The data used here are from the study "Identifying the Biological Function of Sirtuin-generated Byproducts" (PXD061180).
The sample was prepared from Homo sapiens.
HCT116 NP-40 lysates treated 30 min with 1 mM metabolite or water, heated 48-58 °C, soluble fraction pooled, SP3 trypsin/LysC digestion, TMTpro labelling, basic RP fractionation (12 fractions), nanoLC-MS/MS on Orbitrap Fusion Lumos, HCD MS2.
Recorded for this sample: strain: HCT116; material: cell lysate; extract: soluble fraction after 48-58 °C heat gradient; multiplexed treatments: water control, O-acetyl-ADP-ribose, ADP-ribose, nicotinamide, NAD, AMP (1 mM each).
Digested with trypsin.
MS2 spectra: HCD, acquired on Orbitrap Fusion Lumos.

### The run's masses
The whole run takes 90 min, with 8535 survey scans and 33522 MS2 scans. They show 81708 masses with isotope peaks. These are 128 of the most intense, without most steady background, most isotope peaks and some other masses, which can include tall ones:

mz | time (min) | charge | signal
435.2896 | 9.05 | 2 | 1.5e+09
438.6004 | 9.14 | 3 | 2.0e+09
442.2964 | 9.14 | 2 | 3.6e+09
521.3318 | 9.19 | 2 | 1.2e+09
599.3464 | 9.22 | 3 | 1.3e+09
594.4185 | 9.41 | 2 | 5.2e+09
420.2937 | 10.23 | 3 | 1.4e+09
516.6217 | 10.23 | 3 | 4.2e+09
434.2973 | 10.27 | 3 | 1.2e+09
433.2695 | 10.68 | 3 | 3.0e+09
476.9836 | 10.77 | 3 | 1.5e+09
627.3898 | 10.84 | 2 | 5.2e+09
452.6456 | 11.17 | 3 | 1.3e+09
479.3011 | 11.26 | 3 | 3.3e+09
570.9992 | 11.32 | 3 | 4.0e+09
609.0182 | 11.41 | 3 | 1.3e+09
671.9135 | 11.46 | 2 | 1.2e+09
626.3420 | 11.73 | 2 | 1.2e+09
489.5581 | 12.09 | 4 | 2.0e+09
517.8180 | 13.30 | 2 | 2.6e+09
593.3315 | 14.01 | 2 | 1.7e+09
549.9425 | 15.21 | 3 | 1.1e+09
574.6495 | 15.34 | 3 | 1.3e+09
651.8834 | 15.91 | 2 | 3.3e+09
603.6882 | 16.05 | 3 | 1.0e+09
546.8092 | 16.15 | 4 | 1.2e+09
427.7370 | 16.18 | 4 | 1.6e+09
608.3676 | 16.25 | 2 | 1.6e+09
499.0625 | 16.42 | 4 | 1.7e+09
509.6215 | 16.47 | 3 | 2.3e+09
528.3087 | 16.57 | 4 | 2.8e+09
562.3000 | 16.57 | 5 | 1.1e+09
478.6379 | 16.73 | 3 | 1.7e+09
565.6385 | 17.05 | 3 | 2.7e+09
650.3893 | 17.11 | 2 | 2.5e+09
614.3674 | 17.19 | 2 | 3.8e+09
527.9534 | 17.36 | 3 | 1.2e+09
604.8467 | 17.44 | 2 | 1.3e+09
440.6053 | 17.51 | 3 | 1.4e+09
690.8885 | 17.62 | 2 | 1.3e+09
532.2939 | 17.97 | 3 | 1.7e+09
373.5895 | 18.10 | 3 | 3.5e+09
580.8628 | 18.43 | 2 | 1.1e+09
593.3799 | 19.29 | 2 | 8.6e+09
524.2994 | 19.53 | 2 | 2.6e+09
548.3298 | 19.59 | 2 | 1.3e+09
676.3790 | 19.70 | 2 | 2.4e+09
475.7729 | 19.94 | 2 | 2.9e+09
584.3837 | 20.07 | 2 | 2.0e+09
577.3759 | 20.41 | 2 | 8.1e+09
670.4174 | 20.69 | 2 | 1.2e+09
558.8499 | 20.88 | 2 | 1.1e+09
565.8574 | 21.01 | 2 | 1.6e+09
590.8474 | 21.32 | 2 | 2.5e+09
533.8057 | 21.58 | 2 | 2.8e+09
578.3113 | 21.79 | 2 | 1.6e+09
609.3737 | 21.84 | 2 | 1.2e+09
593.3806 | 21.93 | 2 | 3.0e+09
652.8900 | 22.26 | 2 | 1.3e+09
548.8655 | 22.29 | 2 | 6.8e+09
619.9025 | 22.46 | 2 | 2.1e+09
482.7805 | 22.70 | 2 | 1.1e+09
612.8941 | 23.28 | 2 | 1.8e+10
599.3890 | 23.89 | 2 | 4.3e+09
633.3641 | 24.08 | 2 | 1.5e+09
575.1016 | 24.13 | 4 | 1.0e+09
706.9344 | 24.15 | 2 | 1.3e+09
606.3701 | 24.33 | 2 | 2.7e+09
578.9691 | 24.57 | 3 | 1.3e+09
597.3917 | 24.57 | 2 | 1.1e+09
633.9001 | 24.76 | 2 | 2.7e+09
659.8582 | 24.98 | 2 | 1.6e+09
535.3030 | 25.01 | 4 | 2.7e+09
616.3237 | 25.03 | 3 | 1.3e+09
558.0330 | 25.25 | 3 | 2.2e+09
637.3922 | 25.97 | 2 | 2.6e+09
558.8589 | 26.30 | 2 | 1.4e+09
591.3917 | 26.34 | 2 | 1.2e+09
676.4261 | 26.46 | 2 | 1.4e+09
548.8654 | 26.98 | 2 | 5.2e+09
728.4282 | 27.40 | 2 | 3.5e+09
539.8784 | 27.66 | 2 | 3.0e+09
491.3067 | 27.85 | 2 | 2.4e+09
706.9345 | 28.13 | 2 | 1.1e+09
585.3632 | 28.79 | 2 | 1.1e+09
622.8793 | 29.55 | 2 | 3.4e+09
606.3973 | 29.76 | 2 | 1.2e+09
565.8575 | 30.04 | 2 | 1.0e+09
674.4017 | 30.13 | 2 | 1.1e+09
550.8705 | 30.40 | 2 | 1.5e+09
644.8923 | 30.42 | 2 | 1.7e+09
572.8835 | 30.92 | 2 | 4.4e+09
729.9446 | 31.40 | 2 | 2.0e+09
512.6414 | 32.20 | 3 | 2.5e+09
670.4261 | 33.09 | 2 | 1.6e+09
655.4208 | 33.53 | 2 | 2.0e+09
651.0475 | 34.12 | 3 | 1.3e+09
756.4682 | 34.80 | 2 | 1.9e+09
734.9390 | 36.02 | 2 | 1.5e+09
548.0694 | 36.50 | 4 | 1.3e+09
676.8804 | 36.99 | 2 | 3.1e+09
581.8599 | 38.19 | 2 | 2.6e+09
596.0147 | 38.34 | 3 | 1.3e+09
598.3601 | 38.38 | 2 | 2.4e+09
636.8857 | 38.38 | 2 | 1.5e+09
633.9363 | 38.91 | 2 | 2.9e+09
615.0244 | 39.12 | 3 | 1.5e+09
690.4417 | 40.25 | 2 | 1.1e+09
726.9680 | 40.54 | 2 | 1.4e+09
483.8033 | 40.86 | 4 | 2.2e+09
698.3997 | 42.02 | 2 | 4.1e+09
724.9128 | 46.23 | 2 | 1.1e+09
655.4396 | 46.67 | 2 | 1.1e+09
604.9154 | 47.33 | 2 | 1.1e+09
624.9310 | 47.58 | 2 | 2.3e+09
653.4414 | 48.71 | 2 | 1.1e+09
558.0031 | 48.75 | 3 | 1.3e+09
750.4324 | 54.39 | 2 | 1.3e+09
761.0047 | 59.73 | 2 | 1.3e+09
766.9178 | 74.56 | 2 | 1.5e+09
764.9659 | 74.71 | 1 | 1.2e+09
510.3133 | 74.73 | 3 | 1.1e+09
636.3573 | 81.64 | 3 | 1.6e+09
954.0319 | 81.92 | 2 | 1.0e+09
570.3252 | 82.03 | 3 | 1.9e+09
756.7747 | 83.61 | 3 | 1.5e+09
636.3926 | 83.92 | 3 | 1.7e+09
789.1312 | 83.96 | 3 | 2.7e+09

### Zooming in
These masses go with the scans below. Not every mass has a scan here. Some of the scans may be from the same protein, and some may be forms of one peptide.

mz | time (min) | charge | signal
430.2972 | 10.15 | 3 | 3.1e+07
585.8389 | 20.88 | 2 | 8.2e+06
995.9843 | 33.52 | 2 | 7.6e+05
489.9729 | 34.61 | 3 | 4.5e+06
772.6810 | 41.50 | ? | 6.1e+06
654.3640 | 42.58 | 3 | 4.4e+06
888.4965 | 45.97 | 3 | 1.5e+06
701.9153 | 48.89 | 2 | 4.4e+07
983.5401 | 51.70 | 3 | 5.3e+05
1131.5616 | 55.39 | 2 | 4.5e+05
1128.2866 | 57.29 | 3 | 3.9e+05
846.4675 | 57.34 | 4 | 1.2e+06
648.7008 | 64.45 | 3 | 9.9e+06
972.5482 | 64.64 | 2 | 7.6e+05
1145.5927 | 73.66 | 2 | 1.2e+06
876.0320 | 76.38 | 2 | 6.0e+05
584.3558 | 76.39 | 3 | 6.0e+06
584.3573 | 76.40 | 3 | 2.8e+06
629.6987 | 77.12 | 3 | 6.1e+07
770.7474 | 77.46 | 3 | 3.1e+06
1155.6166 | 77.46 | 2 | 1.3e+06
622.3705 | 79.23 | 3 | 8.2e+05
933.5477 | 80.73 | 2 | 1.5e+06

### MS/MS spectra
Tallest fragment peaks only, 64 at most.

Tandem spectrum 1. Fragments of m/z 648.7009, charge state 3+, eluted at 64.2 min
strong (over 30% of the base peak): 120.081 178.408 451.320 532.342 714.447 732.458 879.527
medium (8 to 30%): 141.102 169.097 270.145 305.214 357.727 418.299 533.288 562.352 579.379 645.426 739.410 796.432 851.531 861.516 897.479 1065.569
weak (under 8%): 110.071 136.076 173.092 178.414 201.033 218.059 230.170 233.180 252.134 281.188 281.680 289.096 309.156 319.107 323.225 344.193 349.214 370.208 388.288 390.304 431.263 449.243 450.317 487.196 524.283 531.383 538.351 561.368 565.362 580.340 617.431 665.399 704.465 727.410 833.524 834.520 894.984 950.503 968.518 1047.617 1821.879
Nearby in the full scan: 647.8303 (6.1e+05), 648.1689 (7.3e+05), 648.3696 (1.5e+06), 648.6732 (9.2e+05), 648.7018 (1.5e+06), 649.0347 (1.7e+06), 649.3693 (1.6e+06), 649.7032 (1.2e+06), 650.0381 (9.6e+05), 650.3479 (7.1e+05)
Peptide: [TMTpro]-LNISFPATGC[Carbamidomethyl]QK[TMTpro] [confident]
Protein: Small ribosomal subunit protein eS6 (RPS6, P62753)
Fragment assignments: 120.08 imm. F; 141.10 internal-PA-CO; 169.10 internal-PA; 173.09 internal-AT; 218.06 internal-GC[Carbamidomethyl]; 252.13 internal-PAT-H2O; 270.15 internal-PAT; 281.68 y2-NH3++; 289.10 internal-C[Carbamidomethyl]Q; 305.21 cleaved tag; 319.11 internal-TGC[Carbamidomethyl]; 370.21 y3++; 390.30 a1; 418.30 b1; 449.24 y5++; 451.32 y1; 487.20 internal-PATGC[Carbamidomethyl]; 524.28 y7-H2O++; 532.34 b2; 533.29 y7++; 561.37 y2-H2O; 562.35 y2-NH3; 579.38 y2; 617.43 a3; 645.43 b3; 704.47 a4; 714.45 b4-H2O; 732.46 b4; 739.41 y3; 796.43 y4; 851.53 a5; 861.52 b5-H2O; 879.53 b5; 897.48 y5; 950.50 y6-H2O; 968.52 y6; 1047.62 b7; 1065.57 y7

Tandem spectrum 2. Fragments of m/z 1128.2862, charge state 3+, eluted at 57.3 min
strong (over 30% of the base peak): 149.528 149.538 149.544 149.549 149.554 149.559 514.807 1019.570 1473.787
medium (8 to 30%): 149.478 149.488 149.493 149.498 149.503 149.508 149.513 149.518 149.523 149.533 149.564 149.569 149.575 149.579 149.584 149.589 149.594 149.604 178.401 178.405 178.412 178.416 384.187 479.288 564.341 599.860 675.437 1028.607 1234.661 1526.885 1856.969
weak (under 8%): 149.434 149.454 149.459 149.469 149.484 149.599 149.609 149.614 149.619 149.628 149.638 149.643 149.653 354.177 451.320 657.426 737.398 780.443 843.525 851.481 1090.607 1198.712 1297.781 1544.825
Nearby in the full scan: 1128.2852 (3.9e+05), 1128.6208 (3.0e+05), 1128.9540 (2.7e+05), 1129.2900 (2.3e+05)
Peptide: [TMTpro]-LASVPAGGAVAVSAAPGSAAPAAGSAPAAAEEK[TMTpro] [fairly confident]
Protein: Large ribosomal subunit protein P2 (RPLP2, P05387)
Fragment assignments: 451.32 y1; 657.43 b4-H2O; 675.44 b4; 737.40 y13++; 780.44 y4; 843.53 b6; 851.48 y5; 1019.57 y7; 1028.61 b9; 1090.61 y8; 1198.71 b11; 1234.66 y10; 1297.78 b12; 1473.79 y13; 1526.89 b15; 1544.83 y14; 1856.97 y18

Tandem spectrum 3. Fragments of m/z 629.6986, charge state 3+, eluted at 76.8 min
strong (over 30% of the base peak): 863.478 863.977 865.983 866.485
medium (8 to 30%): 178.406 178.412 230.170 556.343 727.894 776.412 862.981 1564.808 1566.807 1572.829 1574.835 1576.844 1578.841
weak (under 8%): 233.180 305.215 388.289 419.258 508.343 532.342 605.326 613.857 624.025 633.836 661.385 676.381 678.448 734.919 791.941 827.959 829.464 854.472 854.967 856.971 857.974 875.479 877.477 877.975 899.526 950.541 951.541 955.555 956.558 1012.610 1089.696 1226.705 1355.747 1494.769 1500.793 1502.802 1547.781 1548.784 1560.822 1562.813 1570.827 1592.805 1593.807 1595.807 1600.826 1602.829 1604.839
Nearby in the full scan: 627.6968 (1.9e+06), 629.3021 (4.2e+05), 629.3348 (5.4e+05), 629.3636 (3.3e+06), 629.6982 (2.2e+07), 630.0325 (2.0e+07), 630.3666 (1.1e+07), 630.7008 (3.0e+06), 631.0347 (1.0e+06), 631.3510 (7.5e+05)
Peptide: no peptide assigned

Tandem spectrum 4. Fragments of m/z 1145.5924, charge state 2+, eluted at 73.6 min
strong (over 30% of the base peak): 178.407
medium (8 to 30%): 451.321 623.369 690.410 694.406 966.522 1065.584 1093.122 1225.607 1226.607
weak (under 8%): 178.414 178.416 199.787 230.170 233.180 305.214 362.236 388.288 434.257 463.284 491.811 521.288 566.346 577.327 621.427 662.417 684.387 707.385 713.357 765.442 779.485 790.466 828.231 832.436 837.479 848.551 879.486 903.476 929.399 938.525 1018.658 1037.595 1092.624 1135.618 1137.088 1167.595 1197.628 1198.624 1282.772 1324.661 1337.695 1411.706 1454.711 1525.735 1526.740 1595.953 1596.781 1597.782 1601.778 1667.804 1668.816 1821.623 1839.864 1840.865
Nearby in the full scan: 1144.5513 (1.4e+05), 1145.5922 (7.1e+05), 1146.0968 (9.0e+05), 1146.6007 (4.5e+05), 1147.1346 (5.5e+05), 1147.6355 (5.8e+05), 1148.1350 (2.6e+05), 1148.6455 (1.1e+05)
Peptide: [TMTpro]-GTGGIFEVC[Carbamidomethyl]WNAAGDK[TMTpro] [confident]
Protein: F-box-like/WD repeat-containing protein TBL1XR1 (TBL1XR1, Q9BZK7)
Fragment assignments: 305.21 cleaved tag; 362.24 b1; 451.32 y1; 463.28 b2; 566.35 y2; 577.33 b4; 623.37 y3; 662.42 a5; 690.41 b5; 694.41 y4; 765.44 y5; 837.48 b6; 879.49 y6; 938.53 a7; 966.52 b7; 1037.60 a8; 1065.58 b8; 1137.09 parent-NH3++; 1324.66 y9; 1411.71 b10; 1525.74 b11; 1596.78 b12; 1597.78 b12 M+1; 1667.80 b13; 1839.86 b15; 1840.87 b15 M+1

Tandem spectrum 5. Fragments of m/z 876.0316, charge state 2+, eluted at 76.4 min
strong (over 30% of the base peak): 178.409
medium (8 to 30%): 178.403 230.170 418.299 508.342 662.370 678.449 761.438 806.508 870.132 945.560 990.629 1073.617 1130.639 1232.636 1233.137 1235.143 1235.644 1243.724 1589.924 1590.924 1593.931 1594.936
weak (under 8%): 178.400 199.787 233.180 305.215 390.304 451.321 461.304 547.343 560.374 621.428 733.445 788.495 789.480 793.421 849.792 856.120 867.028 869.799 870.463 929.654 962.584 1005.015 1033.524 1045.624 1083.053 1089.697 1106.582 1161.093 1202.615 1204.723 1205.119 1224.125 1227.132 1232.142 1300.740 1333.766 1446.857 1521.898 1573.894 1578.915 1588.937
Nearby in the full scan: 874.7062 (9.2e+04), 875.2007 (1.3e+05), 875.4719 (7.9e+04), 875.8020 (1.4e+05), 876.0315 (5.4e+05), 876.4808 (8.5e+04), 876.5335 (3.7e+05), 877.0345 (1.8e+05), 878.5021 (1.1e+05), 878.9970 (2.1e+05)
Peptide: [TMTpro]-IEDVIAQGIGK[TMTpro] [confident]
Protein: Large ribosomal subunit protein P2 (RPLP2, P05387)
Fragment assignments: 305.22 cleaved tag; 390.30 a1; 418.30 b1; 451.32 y1; 508.34 y2; 547.34 b2; 621.43 y3; 662.37 b3; 678.45 y4; 733.45 a4; 761.44 b4; 789.48 y5-NH3; 806.51 y5; 867.03 parent-H2O++; 945.56 b6; 990.63 y7; 1045.62 a7; 1073.62 b7; 1089.70 y8; 1130.64 b8; 1204.72 y9; 1243.72 b9; 1300.74 b10; 1333.77 y10

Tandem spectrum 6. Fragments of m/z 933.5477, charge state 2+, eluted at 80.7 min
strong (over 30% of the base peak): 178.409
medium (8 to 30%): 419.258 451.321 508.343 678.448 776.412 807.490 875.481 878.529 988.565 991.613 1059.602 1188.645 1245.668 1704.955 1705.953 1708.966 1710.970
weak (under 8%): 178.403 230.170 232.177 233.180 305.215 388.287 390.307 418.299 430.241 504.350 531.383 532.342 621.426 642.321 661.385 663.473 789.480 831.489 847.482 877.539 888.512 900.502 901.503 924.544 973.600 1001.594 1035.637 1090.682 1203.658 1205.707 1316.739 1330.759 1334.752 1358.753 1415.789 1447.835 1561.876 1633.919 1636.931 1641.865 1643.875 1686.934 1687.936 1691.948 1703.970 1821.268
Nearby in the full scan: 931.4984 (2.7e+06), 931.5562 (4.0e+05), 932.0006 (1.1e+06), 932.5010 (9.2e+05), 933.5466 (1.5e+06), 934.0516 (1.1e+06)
Relative to scan 5, this peptide measures about 115.03 Da heavier. The peaks in common include scan 5's y1, y2, y3 and y4. Shifted by that mass: scan 5's b7 to 1188.65 (b8 here), b8 to 1245.67 (b9 here), b9 to 1358.75 (b10 here).
Peptide: [TMTpro]-NIEDVIAQ[Deamidated]GIGK[TMTpro] [confident]
Protein: Large ribosomal subunit protein P2 (RPLP2, P05387)
Fragment assignments: 305.22 cleaved tag; 419.26 b1; 451.32 y1; 504.35 a2; 508.34 y2; 532.34 b2; 621.43 y3; 661.39 b3; 678.45 y4; 776.41 b4; 807.49 y5; 847.48 a5; 875.48 b5; 878.53 y6; 924.54 parent-H2O++; 988.57 b6; 991.61 y7; 1059.60 b7; 1090.68 y8; 1188.65 b8; 1205.71 y9; 1245.67 b9; 1316.74 y10-H2O; 1330.76 a10; 1334.75 y10; 1358.75 b10; 1447.84 y11

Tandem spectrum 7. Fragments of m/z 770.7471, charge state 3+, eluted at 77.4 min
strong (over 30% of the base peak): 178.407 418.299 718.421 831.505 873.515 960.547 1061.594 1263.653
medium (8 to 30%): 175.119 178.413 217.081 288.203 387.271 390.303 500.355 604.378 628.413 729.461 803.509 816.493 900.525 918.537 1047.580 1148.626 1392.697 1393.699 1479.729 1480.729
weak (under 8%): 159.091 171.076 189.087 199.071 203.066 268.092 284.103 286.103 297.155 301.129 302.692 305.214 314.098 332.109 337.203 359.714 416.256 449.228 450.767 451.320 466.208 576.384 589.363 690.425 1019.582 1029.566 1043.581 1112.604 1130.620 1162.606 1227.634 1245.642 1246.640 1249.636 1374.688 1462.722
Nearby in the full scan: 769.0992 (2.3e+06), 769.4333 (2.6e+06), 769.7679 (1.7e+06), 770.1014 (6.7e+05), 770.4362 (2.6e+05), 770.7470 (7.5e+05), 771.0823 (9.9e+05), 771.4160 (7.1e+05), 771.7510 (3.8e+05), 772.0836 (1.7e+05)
Peptide: [TMTpro]-IWNLSEN[Deamidated]STSGSTQLVLR [confident]
Protein: F-box-like/WD repeat-containing protein TBL1XR1 (TBL1XR1, Q9BZK7)
Fragment assignments: 159.09 imm. W; 171.08 internal-ST-H2O; 175.12 y1; 189.09 internal-ST; 199.07 internal-SE-H2O; 203.07 internal-N[Deamidated]S; 217.08 internal-SE; 288.20 y2; 301.13 internal-WN; 305.21 cleaved tag; 314.10 internal-SEN[Deamidated]-H2O; 332.11 internal-SEN[Deamidated]; 387.27 y3; 390.30 a1; 418.30 b1; 500.36 y4; 576.38 a2; 604.38 b2; 628.41 y5; 690.43 a3; 718.42 b3; 729.46 y6; 803.51 a4; 816.49 y7; 831.51 b4; 873.52 y8; 900.53 b5-H2O; 918.54 b5; 960.55 y9; 1019.58 a6; 1029.57 b6-H2O; 1043.58 y10-H2O; 1047.58 b6; 1061.59 y10; 1130.62 y11-H2O; 1148.63 y11; 1162.61 b7; 1245.64 y12-H2O; 1246.64 y12-H2O M+1; 1249.64 b8; 1263.65 y12; 1374.69 y13-H2O; 1392.70 y13; 1393.70 y13 M+1; 1479.73 y14; 1480.73 y14 M+1

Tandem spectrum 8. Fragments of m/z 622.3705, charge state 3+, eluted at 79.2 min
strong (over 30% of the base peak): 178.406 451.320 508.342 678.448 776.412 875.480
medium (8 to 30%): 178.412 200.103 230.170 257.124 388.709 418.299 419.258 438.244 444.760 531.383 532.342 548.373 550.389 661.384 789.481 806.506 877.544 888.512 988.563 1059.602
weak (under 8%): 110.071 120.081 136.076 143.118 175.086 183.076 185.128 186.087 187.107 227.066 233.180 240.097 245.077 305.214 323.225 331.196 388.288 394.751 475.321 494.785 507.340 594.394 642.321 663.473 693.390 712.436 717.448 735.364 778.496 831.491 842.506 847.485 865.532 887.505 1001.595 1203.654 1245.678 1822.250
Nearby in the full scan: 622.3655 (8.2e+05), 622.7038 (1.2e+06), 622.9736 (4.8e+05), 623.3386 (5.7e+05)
Compared with scan 6, this peptide measures about 0.99 Da lighter. Recurring here: that scan's b3, b4, b5, b6, b7, y1, y2 and y4. Moved by the same mass: scan 6's y5 to 806.51, y6 to 877.54.
Peptide: [TMTpro]-NIEDVIAQGIGK[TMTpro] [confident]
Protein: Large ribosomal subunit protein P2 (RPLP2, P05387)
Fragment assignments: 185.13 internal-IA; 186.09 internal-QG; 200.10 internal-AQ; 227.07 internal-ED-H2O; 245.08 internal-ED; 257.12 internal-AQG; 305.21 cleaved tag; 419.26 b1; 451.32 y1; 508.34 y2; 532.34 b2; 661.38 b3; 678.45 y4; 776.41 b4; 789.48 y5-NH3; 806.51 y5; 847.49 a5; 875.48 b5; 877.54 y6; 988.56 b6; 1059.60 b7

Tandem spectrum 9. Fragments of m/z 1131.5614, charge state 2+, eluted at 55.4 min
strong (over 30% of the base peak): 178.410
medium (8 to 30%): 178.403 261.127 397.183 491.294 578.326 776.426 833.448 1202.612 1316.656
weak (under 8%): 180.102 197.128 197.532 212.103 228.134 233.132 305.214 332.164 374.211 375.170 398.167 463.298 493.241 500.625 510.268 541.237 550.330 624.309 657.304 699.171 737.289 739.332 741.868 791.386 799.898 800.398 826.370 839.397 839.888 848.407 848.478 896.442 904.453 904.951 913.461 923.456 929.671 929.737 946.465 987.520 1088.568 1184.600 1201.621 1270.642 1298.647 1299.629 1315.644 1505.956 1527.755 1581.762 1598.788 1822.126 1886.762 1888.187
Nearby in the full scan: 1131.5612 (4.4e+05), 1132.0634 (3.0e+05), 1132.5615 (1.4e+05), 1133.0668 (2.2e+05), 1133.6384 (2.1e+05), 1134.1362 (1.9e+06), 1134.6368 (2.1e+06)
Peptide: [TMTpro]-WSPTGPGTNNPNANLM[Oxidation]LAS [confident]
Protein: F-box-like/WD repeat-containing protein TBL1XR1 (TBL1XR1, Q9BZK7)
Fragment assignments: 212.10 internal-GPG; 305.21 cleaved tag; 332.16 internal-M[Oxidation]LA; 374.21 internal-LM[Oxidation]L; 375.17 internal-NLM[Oxidation]; 397.18 internal-NPNA; 463.30 a1; 491.29 b1; 510.27 internal-PNANL; 550.33 a2; 578.33 b2; 657.30 internal-PNANLM[Oxidation]; 776.43 b4; 833.45 b5; 946.47 y9; 987.52 b7; 1088.57 b8; 1184.60 b9-H2O; 1202.61 b9; 1298.65 b10-H2O; 1299.63 b10-NH3; 1316.66 b10; 1527.76 b12; 1581.76 b13-NH3; 1598.79 b13

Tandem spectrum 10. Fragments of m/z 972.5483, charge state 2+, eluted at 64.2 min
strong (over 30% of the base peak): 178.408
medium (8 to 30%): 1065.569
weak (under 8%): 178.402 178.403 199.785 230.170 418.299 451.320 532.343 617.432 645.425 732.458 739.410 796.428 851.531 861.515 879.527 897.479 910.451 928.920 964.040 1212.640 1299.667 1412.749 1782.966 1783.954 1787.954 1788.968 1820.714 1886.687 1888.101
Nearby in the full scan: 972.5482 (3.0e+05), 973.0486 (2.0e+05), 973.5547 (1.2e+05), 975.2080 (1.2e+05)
Same neutral mass as scan 1, at another charge and at about the same time. Recurring here: that scan's b3, b4, b5, y1, y3, y4, y5 and y7.
Peptide: [TMTpro]-LNISFPATGC[Carbamidomethyl]QK[TMTpro] [confident]
Protein: Small ribosomal subunit protein eS6 (RPS6, P62753)
Fragment assignments: 418.30 b1; 451.32 y1; 532.34 b2; 617.43 a3; 645.43 b3; 732.46 b4; 739.41 y3; 796.43 y4; 851.53 a5; 861.52 b5-H2O; 879.53 b5; 897.48 y5; 964.04 parent-NH3++; 1065.57 y7; 1212.64 y8; 1299.67 y9; 1412.75 y10

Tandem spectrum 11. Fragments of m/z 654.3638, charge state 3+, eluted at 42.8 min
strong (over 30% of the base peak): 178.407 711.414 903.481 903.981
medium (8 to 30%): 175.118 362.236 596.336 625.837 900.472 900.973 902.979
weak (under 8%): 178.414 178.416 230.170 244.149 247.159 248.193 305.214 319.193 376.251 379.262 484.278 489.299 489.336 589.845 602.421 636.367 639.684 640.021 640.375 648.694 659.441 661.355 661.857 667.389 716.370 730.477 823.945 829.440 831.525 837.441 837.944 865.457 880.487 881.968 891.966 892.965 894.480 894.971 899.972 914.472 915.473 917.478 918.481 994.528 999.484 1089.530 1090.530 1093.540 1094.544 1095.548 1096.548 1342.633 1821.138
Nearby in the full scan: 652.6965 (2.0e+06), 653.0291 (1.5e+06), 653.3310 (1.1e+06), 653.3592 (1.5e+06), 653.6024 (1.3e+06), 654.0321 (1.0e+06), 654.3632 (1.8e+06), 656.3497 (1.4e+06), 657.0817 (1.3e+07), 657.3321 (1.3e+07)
Peptide: [TMTpro]-ALIGATNPADAPPGTIR with a sodium ion in place of a proton (+21.982 Da); the site is not settled [fairly confident]
Protein: Nucleoside diphosphate kinase 3 (NME3, Q13232)
Fragment assignments: 175.12 y1; 305.21 cleaved tag; 376.25 b1; 489.34 b2; 602.42 b3; 640.38 y6; 659.44 b4; 711.41 y7; 730.48 b5; 831.53 b6; 999.48 y10-NH3; 1342.63 y14-NH3

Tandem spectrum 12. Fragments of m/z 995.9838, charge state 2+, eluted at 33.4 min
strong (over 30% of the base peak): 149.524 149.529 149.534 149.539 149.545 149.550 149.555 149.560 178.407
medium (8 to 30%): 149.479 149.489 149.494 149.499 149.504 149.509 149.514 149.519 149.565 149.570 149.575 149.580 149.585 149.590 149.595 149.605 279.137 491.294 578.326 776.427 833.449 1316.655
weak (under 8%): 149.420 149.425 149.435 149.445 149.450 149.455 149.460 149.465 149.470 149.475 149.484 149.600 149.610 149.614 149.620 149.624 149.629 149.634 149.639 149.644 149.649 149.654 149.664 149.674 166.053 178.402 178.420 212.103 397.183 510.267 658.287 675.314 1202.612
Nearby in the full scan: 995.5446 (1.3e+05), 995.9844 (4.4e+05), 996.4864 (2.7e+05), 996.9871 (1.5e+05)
Against scan 9, this peptide measures about 271.16 Da lighter. Recurring here: scan 9's b1, b2, b4, b5, b9 and b10. Moved by the same mass: scan 9's y9 to 675.31 (y6 here).
Peptide: [TMTpro]-WSPTGPGTNNPNANLM[Oxidation] [fairly confident]
Protein: F-box-like/WD repeat-containing protein TBL1XR1 (TBL1XR1, Q9BZK7)
Fragment assignments: 166.05 y1; 279.14 y2; 491.29 b1; 578.33 b2; 658.29 y6-NH3; 675.31 y6; 776.43 b4; 833.45 b5; 1202.61 b9; 1316.66 b10

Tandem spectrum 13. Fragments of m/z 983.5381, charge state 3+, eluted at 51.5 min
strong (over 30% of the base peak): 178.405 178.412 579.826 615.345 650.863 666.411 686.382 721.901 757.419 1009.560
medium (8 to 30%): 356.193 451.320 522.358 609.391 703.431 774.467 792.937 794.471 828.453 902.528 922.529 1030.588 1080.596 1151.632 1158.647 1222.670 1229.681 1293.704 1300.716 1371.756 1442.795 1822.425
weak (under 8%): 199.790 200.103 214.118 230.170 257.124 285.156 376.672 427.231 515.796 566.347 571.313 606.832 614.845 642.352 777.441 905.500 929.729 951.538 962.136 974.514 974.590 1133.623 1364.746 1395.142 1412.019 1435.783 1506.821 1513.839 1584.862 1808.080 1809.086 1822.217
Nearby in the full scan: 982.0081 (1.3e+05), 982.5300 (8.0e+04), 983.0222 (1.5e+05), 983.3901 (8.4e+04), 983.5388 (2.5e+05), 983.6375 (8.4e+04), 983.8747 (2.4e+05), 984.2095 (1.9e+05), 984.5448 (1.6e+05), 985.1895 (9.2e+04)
Peptide: [TMTpro]-DK[Acetyl]LAQQQAAAAAAAAAAASQQGSAK[TMTpro] [leaning]
Protein: F-box-like/WD repeat-containing protein TBL1XR1 (TBL1XR1, Q9BZK7), if the peptide is right
Fragment assignments: 200.10 internal-AQ; 214.12 internal-AAA; 257.12 internal-QQ; 285.16 internal-AAAA; 451.32 y1; 515.80 b6++; 522.36 y2; 571.31 b7-NH3++; 579.83 b7++; 606.83 b8-NH3++; 609.39 y3; 615.35 b8++; 642.35 b9-NH3++; 650.86 b9++; 666.41 y4; 686.38 b10++; 703.43 b3; 721.90 b11++; 757.42 b12++; 774.47 b4; 777.44 y5-NH3; 792.94 b13++; 794.47 y5; 828.45 b14++; 902.53 b5; 905.50 y6-NH3; 922.53 y6; 1009.56 y7; 1030.59 b6; 1080.60 y8; 1133.62 y9-H2O; 1151.63 y9; 1158.65 b7; 1222.67 y10; 1229.68 b8; 1293.70 y11; 1300.72 b9; 1364.75 y12; 1371.76 b10; 1435.78 y13; 1442.80 b11; 1506.82 y14; 1513.84 b12; 1584.86 b13

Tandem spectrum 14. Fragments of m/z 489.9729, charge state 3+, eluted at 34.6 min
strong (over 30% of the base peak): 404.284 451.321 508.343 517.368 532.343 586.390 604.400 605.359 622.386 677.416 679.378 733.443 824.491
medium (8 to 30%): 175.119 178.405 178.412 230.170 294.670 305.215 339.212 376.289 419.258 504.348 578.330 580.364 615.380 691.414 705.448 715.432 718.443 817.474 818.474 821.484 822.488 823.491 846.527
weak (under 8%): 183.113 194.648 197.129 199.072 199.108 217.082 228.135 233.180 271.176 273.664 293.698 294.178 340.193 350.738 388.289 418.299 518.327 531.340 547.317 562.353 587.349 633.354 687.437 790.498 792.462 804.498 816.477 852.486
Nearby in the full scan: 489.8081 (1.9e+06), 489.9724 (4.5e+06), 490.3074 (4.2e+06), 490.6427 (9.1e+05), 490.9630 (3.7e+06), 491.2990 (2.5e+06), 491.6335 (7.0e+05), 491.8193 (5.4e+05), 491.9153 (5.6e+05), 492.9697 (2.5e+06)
Peptide: [TMTpro]-VISELNGK[TMTpro] [confident]
Protein: Large ribosomal subunit protein P2 (RPLP2, P05387)
Fragment assignments: 199.07 internal-SE-H2O; 217.08 internal-SE; 228.14 internal-LN; 305.22 cleaved tag; 376.29 a1; 404.28 b1; 451.32 y1; 508.34 y2; 517.37 b2; 586.39 b3-H2O; 604.40 b3; 605.36 y3-NH3; 622.39 y3; 705.45 a4; 715.43 b4-H2O; 718.44 y4-NH3; 733.44 b4; 846.53 b5

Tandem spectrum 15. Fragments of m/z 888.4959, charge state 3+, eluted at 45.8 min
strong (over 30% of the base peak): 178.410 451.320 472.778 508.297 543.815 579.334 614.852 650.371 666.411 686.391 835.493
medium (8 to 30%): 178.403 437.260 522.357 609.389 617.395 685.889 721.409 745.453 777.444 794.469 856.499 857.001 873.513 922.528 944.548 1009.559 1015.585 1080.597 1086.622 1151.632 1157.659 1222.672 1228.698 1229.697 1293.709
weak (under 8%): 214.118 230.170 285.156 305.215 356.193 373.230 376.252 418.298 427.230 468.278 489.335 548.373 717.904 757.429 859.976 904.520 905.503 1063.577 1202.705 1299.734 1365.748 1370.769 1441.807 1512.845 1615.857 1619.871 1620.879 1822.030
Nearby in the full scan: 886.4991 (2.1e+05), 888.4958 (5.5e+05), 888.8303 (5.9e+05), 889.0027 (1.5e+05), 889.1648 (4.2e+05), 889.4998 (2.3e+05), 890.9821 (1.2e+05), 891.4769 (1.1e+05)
Peptide: [TMTpro]-LAQQQAAAAAAAAAAASQQGSAK[TMTpro] [confident]
Protein: F-box-like/WD repeat-containing protein TBL1XR1 (TBL1XR1, Q9BZK7)
Fragment assignments: 214.12 internal-AAA; 285.16 internal-AAAA; 305.22 cleaved tag; 418.30 b1; 451.32 y1; 489.34 b2; 522.36 y2; 609.39 y3; 617.40 b3; 666.41 y4; 745.45 b4; 777.44 y5-NH3; 794.47 y5; 873.51 b5; 904.52 y6-H2O; 905.50 y6-NH3; 922.53 y6; 944.55 b6; 1009.56 y7; 1015.59 b7; 1063.58 y8-NH3; 1080.60 y8; 1086.62 b8; 1151.63 y9; 1157.66 b9; 1222.67 y10; 1228.70 b10; 1229.70 b10 M+1; 1293.71 y11; 1299.73 b11; 1370.77 b12; 1441.81 b13; 1512.85 b14

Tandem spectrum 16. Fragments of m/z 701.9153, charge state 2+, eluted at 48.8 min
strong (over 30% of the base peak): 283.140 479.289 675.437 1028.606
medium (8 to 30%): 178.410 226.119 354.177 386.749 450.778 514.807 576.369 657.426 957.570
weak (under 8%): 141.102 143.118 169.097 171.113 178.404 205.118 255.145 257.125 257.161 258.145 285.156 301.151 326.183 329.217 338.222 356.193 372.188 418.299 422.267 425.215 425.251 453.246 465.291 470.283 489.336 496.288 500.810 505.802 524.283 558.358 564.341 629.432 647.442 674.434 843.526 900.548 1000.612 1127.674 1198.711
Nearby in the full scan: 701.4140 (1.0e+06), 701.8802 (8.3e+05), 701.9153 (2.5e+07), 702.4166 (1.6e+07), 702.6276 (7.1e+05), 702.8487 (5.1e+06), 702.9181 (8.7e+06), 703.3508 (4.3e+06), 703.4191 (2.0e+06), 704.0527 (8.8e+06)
Against scan 2, this peptide measures about 1980.02 Da lighter. The peaks in common include that scan's b4, b6, b9 and b11.
Peptide: [TMTpro]-LASVPAGGAVAVS [confident]
Protein: Large ribosomal subunit protein P2 (RPLP2, P05387)
Fragment assignments: 141.10 internal-PA-CO; 143.12 internal-AV-CO; 169.10 internal-PA; 171.11 internal-AV; 205.12 y2; 226.12 internal-PAG; 257.13 internal-AGGA; 258.15 y3-H2O; 283.14 internal-PAGG; 285.16 internal-GGAV; 354.18 internal-PAGGA; 418.30 b1; 453.25 internal-PAGGAV; 489.34 b2; 558.36 b3-H2O; 576.37 b3; 647.44 a4; 657.43 b4-H2O; 675.44 b4; 843.53 b6; 900.55 b7; 957.57 b8; 1000.61 a9; 1028.61 b9; 1127.67 b10; 1198.71 b11

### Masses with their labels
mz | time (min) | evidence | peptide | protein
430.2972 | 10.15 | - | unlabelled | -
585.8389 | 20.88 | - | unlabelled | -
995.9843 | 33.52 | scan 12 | [TMTpro]-WSPTGPGTNNPNANLM[Oxidation] | TBL1XR1
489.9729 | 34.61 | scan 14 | [TMTpro]-VISELNGK[TMTpro] | RPLP2
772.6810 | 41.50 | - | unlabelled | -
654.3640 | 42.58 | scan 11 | [TMTpro]-ALIGATNPADAPPGTIR and a sodium ion in place of a proton (+21.982 Da), position not fixed by the fragments | NME3
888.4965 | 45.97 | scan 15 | [TMTpro]-LAQQQAAAAAAAAAAASQQGSAK[TMTpro] | TBL1XR1
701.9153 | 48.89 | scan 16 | [TMTpro]-LASVPAGGAVAVS | RPLP2
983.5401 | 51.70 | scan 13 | [TMTpro]-DK[Acetyl]LAQQQAAAAAAAAAAASQQGSAK[TMTpro] (uncertain) | TBL1XR1, if the peptide is right
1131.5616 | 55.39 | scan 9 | [TMTpro]-WSPTGPGTNNPNANLM[Oxidation]LAS | TBL1XR1
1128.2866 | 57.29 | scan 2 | [TMTpro]-LASVPAGGAVAVSAAPGSAAPAAGSAPAAAEEK[TMTpro] | RPLP2
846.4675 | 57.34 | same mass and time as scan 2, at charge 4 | [TMTpro]-LASVPAGGAVAVSAAPGSAAPAAGSAPAAAEEK[TMTpro] | RPLP2
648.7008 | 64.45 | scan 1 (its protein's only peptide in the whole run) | [TMTpro]-LNISFPATGC[Carbamidomethyl]QK[TMTpro] | RPS6 (rests on one peptide)
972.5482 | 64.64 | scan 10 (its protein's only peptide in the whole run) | [TMTpro]-LNISFPATGC[Carbamidomethyl]QK[TMTpro] | RPS6 (rests on one peptide)
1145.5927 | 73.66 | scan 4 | [TMTpro]-GTGGIFEVC[Carbamidomethyl]WNAAGDK[TMTpro] | TBL1XR1
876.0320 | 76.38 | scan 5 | [TMTpro]-IEDVIAQGIGK[TMTpro] | RPLP2
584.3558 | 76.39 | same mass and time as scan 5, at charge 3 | [TMTpro]-IEDVIAQGIGK[TMTpro] | RPLP2
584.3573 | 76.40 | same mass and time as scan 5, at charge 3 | [TMTpro]-IEDVIAQGIGK[TMTpro] | RPLP2
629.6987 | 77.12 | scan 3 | unlabelled | -
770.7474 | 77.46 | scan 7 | [TMTpro]-IWNLSEN[Deamidated]STSGSTQLVLR | TBL1XR1
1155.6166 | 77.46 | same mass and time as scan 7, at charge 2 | [TMTpro]-IWNLSEN[Deamidated]STSGSTQLVLR | TBL1XR1
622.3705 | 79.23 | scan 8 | [TMTpro]-NIEDVIAQGIGK[TMTpro] | RPLP2
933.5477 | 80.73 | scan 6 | [TMTpro]-NIEDVIAQ[Deamidated]GIGK[TMTpro] | RPLP2

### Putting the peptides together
- Scans 2, 5, 6, 8, 14 and 16: 5 peptides of Large ribosomal subunit protein P2 (RPLP2, P05387). These scans cover residues 42-94 of its 115 residues.
- Scans 4, 7, 9, 12 and 15: 5 peptides of F-box-like/WD repeat-containing protein TBL1XR1 (TBL1XR1, Q9BZK7). These scans cover residues 103-125, 195-212, 399-417 and 482-497 of its 514 residues. Scan 13 may belong here too.